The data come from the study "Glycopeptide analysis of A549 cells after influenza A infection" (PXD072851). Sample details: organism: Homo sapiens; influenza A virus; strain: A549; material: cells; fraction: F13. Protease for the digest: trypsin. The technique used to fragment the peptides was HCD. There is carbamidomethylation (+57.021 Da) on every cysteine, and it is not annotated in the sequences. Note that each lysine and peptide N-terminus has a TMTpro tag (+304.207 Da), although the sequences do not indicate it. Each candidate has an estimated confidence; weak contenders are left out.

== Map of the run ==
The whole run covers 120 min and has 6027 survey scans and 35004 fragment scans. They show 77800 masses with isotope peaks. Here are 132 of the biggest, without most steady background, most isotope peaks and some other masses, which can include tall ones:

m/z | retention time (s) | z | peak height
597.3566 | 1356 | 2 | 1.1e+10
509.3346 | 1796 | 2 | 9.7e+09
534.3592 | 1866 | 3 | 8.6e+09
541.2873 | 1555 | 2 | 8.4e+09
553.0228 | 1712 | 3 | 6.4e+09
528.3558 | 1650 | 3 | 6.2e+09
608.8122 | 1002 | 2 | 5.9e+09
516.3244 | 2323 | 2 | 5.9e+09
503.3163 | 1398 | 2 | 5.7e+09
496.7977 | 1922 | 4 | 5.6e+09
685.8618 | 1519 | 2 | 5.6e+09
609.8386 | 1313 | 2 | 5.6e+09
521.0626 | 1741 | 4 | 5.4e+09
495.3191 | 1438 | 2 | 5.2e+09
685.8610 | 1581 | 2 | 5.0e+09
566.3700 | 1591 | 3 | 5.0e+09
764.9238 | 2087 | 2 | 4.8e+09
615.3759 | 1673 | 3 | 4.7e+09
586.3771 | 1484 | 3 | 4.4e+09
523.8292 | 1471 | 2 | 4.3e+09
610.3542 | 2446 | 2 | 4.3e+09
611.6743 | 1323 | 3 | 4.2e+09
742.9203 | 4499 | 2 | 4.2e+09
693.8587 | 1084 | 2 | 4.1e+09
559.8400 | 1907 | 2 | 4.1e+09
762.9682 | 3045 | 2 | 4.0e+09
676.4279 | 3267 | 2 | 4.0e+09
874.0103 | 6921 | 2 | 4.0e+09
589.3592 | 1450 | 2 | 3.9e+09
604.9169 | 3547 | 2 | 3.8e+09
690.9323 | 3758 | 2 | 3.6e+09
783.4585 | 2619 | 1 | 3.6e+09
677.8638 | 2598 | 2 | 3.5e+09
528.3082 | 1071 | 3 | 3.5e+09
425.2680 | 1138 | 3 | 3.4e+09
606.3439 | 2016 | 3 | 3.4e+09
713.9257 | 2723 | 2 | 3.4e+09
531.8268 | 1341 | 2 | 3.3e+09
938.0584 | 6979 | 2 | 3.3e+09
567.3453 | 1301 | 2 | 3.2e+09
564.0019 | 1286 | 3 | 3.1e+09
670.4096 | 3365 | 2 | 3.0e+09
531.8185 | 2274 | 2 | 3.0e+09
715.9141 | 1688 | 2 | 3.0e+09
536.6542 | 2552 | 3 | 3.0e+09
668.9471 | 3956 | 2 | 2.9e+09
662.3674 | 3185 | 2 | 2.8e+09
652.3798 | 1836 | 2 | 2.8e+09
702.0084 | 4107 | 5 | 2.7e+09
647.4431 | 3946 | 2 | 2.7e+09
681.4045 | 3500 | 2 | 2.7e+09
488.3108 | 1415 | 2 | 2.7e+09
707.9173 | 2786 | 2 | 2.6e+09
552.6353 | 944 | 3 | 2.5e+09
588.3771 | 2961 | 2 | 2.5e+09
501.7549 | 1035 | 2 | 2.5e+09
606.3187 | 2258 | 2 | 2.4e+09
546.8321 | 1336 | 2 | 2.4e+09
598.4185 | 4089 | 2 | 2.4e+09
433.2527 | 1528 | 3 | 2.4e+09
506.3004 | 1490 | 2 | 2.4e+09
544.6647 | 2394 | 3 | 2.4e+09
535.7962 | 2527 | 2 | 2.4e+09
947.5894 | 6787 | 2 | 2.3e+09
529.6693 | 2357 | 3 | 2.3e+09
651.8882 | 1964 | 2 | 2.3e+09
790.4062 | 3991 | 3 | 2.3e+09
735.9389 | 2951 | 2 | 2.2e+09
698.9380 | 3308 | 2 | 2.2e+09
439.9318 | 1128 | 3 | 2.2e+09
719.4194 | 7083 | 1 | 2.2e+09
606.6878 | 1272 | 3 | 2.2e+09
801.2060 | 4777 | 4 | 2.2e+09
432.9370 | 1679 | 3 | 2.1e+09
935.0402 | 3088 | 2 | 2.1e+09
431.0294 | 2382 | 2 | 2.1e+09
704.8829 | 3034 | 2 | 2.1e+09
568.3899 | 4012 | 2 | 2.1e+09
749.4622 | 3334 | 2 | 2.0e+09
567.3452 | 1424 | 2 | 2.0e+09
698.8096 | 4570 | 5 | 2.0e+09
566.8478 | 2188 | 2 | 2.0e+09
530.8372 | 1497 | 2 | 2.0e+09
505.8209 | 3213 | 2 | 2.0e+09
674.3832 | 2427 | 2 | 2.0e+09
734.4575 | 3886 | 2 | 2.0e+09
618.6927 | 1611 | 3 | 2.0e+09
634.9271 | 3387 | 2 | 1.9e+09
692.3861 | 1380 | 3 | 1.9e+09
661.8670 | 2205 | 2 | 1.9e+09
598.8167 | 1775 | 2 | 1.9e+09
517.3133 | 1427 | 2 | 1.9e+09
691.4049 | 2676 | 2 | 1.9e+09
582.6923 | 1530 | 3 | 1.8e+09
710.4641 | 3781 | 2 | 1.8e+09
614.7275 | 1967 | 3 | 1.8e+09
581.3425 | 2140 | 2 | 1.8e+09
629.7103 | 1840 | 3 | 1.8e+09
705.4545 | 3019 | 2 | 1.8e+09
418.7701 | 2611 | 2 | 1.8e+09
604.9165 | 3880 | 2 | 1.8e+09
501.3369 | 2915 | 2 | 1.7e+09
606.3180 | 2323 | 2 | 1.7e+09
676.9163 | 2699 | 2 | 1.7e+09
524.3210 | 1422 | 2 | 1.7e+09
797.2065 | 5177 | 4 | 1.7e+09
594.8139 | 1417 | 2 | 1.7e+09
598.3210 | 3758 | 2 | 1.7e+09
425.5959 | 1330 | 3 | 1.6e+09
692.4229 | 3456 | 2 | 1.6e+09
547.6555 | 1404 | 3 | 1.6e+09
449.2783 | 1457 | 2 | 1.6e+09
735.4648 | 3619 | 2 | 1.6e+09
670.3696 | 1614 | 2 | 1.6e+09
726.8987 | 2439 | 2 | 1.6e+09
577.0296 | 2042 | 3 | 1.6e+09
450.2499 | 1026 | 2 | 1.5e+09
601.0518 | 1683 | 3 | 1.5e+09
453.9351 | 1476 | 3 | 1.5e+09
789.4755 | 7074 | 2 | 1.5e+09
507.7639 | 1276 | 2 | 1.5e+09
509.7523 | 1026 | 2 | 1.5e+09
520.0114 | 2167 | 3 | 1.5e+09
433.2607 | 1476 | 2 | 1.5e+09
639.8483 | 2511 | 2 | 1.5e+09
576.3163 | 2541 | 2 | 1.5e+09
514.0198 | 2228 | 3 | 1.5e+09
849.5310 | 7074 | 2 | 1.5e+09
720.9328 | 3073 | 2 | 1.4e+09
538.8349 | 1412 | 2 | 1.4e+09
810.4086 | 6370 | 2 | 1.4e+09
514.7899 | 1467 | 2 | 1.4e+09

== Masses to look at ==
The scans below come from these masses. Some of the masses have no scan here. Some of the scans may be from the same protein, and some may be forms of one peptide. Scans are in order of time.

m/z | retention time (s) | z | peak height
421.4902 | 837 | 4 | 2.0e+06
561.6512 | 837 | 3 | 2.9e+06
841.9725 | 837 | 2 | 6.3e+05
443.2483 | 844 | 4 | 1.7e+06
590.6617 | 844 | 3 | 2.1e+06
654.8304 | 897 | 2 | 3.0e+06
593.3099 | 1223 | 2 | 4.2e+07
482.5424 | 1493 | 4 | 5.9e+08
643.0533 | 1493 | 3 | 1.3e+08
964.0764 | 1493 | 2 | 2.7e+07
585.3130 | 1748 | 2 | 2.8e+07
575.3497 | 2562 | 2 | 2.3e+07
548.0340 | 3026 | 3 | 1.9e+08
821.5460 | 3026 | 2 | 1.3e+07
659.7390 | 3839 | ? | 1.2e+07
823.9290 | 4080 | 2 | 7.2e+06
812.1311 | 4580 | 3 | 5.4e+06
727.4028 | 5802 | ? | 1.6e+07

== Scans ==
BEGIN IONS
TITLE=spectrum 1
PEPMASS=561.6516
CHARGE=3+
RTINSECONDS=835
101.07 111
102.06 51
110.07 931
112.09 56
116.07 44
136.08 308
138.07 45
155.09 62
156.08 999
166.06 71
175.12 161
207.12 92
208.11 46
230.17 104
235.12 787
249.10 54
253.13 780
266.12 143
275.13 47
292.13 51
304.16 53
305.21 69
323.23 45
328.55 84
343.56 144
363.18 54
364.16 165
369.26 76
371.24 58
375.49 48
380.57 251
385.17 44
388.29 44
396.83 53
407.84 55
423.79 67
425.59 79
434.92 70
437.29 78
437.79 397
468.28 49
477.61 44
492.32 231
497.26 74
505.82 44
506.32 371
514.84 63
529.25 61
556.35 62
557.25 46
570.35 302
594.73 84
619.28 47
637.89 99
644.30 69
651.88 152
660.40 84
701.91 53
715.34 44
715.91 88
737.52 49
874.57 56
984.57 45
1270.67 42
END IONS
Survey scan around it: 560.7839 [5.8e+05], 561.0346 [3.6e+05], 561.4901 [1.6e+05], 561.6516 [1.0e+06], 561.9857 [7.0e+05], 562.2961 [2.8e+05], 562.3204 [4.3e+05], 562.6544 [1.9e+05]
Peak annotations:
156.08,y1
110.07,immonium H
235.12,y2-18
253.13,y2
437.79,b2^2+
506.32,b3^2+
136.08,immonium Y
570.35,b4^2+
364.16,y3-17
651.88,b5^2+
266.12,int(HQ)
101.07,immonium Q
715.91,b6^2+
369.26,b1^2+
305.21,cleaved tag
874.57,b2
363.18,y3-18
292.13,int(QY)
737.52,b1
275.13,int(HH)
557.25,int(HQYQ)
138.07,y1-18
Putative peptide: KHHQYQPH
Est. probability: 0.99

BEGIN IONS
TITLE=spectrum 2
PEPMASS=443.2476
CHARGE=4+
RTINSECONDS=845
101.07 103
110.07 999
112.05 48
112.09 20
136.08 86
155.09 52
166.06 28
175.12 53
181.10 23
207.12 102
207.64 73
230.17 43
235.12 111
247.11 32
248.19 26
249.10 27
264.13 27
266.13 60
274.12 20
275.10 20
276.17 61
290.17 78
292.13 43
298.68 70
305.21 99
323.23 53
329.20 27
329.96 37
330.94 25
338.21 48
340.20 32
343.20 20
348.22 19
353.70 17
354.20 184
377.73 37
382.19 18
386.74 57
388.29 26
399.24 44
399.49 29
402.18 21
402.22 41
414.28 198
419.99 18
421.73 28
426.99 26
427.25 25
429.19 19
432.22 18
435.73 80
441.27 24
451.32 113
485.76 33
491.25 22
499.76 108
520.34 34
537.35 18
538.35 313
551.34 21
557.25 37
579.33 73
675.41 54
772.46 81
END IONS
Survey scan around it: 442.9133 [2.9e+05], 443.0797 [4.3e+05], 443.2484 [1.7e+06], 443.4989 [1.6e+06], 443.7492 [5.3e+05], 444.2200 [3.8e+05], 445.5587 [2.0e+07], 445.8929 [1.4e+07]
Peak annotations:
110.07,immonium H
538.35,y2
414.28,a1
354.20,b3^2+
451.32,y1
235.12,int(PH)
499.76,b5^2+
101.07,immonium Q
207.12,int(PH-28)
305.21,cleaved tag
136.08,immonium Y
772.46,y4
435.73,b4^2+
290.17,b2^2+
579.33,b2
266.13,int(HQ)
386.74,y4^2+
675.41,y3
338.21,y3^2+
292.13,int(QY)
377.73,y4-18^2+
557.25,int(HQYQ)
520.34,y2-18
329.20,y3-18^2+
264.13,int(QY-28)
491.25,b5-17^2+
551.34,a2
429.19,int(HQY)
Putative peptide: HHQYQPHSK
Est. probability: 0.99

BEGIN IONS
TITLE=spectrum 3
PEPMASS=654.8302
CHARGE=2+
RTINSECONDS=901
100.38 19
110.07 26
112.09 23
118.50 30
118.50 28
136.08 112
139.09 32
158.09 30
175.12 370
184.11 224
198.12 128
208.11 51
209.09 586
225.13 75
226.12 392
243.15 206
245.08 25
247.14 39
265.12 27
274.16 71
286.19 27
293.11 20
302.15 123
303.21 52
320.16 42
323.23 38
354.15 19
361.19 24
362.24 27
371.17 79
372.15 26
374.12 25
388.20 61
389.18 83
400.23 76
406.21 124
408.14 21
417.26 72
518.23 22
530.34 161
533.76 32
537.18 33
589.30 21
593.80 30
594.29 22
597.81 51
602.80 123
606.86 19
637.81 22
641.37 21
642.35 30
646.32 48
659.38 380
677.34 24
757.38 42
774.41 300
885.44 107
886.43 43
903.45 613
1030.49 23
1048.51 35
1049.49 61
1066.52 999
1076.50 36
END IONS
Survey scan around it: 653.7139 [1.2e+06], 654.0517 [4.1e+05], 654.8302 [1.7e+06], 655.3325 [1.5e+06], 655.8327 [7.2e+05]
Peak annotations: none
Putative peptide: unassigned

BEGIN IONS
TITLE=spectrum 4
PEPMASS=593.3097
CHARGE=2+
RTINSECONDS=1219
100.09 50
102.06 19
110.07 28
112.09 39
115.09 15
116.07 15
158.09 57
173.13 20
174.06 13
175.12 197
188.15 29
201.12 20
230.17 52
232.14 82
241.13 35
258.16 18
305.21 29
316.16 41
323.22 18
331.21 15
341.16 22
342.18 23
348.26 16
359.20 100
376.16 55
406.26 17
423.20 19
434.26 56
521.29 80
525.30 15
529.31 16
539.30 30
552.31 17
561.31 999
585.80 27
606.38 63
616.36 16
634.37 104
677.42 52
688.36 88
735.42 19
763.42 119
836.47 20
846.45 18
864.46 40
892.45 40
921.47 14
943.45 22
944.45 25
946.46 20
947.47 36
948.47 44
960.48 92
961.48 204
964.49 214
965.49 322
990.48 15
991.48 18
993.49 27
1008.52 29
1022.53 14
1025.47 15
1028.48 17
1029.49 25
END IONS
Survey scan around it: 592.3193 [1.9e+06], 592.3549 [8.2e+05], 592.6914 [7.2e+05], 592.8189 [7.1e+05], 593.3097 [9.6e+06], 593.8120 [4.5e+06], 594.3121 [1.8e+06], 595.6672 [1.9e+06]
Peak annotations:
561.31,prec-64^2+
175.12,y1
763.42,b4
634.37,b3
359.20,y3-64
688.36,y6-64
521.29,b2
606.38,a3
158.09,y1-17
434.26,b1
864.46,b5
112.09,immonium R-17
305.21,cleaved tag
993.49,b6-18
836.47,a5
423.20,y3
735.42,a4
102.06,immonium E
846.45,b5-18
258.16,y2-64
406.26,a1
616.36,b3-18
Putative peptide: ESIETM(ox)R
Est. probability: 0.99

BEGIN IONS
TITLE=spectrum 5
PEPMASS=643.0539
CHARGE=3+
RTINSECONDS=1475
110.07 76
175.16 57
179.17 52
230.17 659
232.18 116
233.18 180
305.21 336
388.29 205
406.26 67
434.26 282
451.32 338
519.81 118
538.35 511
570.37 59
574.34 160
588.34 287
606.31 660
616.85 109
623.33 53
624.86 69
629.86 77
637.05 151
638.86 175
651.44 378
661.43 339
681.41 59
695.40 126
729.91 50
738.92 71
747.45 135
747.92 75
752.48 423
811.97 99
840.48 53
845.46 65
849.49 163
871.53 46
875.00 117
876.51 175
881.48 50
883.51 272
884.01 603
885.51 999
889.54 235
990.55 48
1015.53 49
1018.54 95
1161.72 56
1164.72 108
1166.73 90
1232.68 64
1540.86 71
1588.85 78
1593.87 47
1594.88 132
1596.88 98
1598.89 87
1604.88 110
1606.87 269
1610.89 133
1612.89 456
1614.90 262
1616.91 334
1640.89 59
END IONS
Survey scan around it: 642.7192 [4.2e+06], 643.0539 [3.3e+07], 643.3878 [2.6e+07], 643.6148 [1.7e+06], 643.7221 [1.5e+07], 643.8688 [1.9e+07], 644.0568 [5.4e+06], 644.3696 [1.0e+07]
Peak annotations:
606.31,b3
538.35,y2
752.48,y4
651.44,y3
661.43,y6^2+
451.32,y1
305.21,cleaved tag
588.34,b5^2+
434.26,b1
889.54,y5
638.86,b6^2+
637.05,prec-18^3+
747.45,y8^2+
695.40,b7^2+
519.81,b4^2+
629.86,b6-18^2+
110.07,immonium H
738.92,b8^2+
406.26,a1
729.91,b8-18^2+
871.53,y5-18
Putative peptide: EGDKHTLSK
Est. probability: 0.99

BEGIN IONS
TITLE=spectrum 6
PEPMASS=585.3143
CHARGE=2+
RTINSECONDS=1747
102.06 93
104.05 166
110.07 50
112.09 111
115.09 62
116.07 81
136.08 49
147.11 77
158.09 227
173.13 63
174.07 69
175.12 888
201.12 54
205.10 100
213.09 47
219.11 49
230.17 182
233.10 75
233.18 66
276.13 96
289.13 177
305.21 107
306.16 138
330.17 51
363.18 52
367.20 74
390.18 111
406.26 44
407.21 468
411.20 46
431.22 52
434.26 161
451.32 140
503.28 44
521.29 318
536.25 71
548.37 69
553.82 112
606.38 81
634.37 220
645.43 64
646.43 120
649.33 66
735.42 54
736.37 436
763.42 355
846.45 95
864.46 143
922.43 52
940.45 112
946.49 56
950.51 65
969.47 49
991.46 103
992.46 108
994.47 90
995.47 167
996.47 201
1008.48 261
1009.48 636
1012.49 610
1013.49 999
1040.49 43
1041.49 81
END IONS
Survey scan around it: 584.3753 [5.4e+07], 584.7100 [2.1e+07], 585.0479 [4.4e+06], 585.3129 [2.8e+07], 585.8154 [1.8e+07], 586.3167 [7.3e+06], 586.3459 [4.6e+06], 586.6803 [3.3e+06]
Against scan 4, the neutral mass is about 15.99 Da lighter. Recurring here: scan 4's b1, b2, b3, b4, b5 and y1. Shifted by that mass: that scan's y3 to 407.21.
Peak annotations:
175.12,y1
407.21,y3
736.37,y6
763.42,b4
521.29,b2
158.09,y1-17
634.37,b3
289.13,y2-17
104.05,immonium M
434.26,b1
864.46,b5
306.16,y2
112.09,immonium R-17
390.18,y3-17
305.21,cleaved tag
205.10,int(TM-28)
846.45,b5-18
102.06,immonium E
606.38,a3
233.10,int(TM)
536.25,y4
649.33,y5
173.13,int(SI-28)
201.12,int(SI)
735.42,a4
431.22,int(SIET)
330.17,int(SIE)
503.28,b2-18
406.26,a1
Putative peptide: ESIETMR
Est. probability: 0.99

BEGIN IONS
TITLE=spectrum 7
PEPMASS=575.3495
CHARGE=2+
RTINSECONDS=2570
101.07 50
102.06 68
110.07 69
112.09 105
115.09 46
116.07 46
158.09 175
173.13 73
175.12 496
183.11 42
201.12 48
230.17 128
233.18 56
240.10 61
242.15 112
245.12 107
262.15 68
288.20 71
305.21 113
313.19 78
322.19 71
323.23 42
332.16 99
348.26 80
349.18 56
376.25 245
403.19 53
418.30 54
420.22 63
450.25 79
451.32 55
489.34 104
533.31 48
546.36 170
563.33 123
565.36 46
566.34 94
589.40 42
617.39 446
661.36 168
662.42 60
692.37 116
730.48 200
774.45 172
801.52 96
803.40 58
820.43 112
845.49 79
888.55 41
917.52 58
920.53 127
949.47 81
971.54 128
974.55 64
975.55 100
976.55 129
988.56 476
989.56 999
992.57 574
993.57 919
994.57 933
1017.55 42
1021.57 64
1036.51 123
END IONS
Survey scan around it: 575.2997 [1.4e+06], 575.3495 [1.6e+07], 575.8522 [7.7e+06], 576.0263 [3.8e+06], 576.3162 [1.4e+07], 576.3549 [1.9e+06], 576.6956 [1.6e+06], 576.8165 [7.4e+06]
Peak annotations:
175.12,y1
617.39,b4
376.25,b1
730.48,b5
158.09,y1-17
774.45,y8
546.36,b3
661.36,y7
305.21,cleaved tag
242.15,int(IGA)
245.12,y2-17
112.09,immonium R-17
489.34,b2
332.16,y3-17
801.52,b6
566.34,prec-18^2+
348.26,a1
313.19,int(GALA)
262.15,y2
420.22,y4
349.18,y3
403.19,y4-17
533.31,y5
589.40,a4
888.55,b7
Putative peptide: AIGALASSR
Est. probability: 0.99

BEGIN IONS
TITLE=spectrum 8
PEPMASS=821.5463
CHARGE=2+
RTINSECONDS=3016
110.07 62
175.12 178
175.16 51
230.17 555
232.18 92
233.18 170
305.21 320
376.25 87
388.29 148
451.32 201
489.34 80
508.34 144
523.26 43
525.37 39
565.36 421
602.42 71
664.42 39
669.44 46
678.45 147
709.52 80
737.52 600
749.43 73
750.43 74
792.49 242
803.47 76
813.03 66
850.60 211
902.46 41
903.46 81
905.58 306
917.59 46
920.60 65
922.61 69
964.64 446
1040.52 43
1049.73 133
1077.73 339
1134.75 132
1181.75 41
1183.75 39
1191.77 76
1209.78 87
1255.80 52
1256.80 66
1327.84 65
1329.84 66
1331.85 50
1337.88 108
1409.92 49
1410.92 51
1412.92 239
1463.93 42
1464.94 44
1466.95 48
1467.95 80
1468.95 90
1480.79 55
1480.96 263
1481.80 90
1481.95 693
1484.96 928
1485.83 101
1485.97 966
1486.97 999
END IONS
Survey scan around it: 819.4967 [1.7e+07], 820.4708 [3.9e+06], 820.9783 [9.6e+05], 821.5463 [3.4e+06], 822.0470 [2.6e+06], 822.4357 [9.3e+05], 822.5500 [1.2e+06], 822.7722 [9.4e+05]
Peak annotations:
737.52,b1
964.64,b3
565.36,y3
1077.73,b4
305.21,cleaved tag
905.58,y6
792.49,y5
850.60,b2
451.32,y1
678.45,y4
508.34,y2
1049.73,a4
1134.75,b5
709.52,a1
1191.77,b6
813.03,prec-17^2+
Putative peptide: KLNIGGK
Est. probability: 0.99

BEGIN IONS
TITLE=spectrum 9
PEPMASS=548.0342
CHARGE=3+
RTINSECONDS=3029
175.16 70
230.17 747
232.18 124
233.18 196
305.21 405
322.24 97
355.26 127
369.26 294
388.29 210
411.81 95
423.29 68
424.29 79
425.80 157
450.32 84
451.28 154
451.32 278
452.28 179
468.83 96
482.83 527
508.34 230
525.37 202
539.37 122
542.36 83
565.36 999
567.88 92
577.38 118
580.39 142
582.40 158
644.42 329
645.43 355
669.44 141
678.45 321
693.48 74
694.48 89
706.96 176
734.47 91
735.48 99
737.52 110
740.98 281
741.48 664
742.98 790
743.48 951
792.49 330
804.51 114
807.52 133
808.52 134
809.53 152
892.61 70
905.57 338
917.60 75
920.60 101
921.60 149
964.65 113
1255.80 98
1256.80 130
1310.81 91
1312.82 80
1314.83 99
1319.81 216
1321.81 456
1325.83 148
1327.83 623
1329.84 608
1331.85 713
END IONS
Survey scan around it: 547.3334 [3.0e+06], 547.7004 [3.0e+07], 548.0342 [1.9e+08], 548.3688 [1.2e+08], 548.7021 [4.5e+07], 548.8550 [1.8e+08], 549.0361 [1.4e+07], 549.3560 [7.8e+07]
The same neutral mass as scan 8, at another charge and at about the same time. Shared peaks include scan 8's b1, b3, y1, y2, y3, y4, y5 and y6.
Peak annotations:
565.36,y3
482.83,b3^2+
305.21,cleaved tag
905.57,y6
792.49,y5
678.45,y4
369.26,b1^2+
451.32,y1
508.34,y2
425.80,b2^2+
539.37,b4^2+
964.65,b3
737.52,b1
567.88,b5^2+
542.36,prec-17^3+
Putative peptide: KLNIGGK
Est. probability: 0.99

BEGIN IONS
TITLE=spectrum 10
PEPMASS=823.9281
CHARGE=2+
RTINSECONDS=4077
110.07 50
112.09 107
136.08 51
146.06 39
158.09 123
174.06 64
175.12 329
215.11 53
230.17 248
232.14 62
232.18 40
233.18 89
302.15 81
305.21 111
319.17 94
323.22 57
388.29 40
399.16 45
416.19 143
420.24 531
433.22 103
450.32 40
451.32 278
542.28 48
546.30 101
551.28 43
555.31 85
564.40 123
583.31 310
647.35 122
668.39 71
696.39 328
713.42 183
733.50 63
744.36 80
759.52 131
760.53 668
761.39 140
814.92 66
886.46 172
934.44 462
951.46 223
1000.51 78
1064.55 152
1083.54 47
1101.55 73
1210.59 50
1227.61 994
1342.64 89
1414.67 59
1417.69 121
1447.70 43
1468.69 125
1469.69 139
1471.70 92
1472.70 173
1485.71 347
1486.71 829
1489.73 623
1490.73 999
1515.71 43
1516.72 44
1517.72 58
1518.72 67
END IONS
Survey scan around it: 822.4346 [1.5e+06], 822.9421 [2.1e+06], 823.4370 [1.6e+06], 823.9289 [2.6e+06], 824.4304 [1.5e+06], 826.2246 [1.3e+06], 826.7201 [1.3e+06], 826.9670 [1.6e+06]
Peak annotations:
1227.61,y10
420.24,b1
934.44,y8-17
175.12,y1
696.39,b3
583.31,b2
951.46,y8
886.46,b4
1064.55,y9
416.19,y4-17
761.39,y7
158.09,y1-17
647.35,y6
305.21,cleaved tag
112.09,immonium R-17
433.22,y4
546.30,y5
319.17,y3
555.31,a2
302.15,y3-17
744.36,y7-17
1000.51,b5
1101.55,b6
668.39,a3
814.92,prec-18^2+
232.14,y2
215.11,y2-17
136.08,immonium Y
1210.59,y10-17
1083.54,b6-18
Putative peptide: DYIW(kyn)NTLNSGR
Est. probability: 0.90

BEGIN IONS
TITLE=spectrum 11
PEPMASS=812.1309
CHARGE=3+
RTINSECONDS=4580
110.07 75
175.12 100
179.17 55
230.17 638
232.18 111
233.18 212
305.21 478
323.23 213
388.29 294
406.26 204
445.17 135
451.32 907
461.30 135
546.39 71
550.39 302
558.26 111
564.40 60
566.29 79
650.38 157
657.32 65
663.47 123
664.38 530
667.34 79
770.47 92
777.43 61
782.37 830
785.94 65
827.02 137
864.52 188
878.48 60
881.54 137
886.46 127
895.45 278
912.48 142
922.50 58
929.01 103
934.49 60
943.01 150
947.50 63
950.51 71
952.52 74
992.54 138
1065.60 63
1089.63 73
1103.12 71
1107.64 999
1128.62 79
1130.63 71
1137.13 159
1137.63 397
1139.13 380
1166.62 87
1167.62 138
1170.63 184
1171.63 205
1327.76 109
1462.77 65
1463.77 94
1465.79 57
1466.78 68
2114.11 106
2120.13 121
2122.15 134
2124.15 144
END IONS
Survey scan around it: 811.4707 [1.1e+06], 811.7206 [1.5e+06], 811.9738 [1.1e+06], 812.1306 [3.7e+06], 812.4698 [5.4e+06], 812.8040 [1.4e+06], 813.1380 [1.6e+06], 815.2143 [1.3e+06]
Peak annotations:
1107.64,y6
451.32,y1
782.37,b4
664.38,b6^2+
305.21,cleaved tag
550.39,y2
895.45,b5
406.26,b1
864.52,y4-17
943.01,b10^2+
992.54,b11^2+
881.54,y4
827.02,y8^2+
445.17,int(PEW(diox))
886.46,b9^2+
663.47,y3
558.26,int(PEW(diox)L)
1327.76,b6
770.47,y7^2+
566.29,b2
667.34,b3
1089.63,y6-18
546.39,int(IK)
657.32,int(PEW(diox)LV)
777.43,b8^2+
934.49,b10-17^2+
Putative peptide: TCTDIKPEW(diox)LVK
Est. probability: 0.90

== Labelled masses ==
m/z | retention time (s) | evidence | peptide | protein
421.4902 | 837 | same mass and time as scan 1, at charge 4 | KHHQYQPH | CBX4
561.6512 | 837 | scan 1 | KHHQYQPH | CBX4
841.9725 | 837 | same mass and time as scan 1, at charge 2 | KHHQYQPH | CBX4
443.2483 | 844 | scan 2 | HHQYQPHSK | CBX4
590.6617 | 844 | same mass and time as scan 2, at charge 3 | HHQYQPHSK | CBX4
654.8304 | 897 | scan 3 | unlabelled | -
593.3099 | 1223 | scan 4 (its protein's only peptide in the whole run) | ESIETM(ox)R | TMED1 (rests on one peptide)
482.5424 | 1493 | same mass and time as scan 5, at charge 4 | EGDKHTLSK | S100A6
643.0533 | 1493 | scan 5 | EGDKHTLSK | S100A6
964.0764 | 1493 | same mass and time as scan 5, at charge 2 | EGDKHTLSK | S100A6
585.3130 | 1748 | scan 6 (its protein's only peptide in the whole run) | ESIETMR | TMED1 (rests on one peptide)
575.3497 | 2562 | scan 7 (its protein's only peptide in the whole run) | AIGALASSR | LUZP1 (rests on one peptide)
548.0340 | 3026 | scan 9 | KLNIGGK | RAB21
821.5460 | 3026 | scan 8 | KLNIGGK | RAB21
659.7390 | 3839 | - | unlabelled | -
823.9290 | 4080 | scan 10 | DYIW(kyn)NTLNSGR | CS
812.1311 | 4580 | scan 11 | TCTDIKPEW(diox)LVK | DHX15
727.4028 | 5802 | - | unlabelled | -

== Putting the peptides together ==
- Scans 1 and 2: 2 peptides of E3 SUMO-protein ligase CBX4 (CBX4, O00257). These scans cover residues 126-135 of its 560 residues.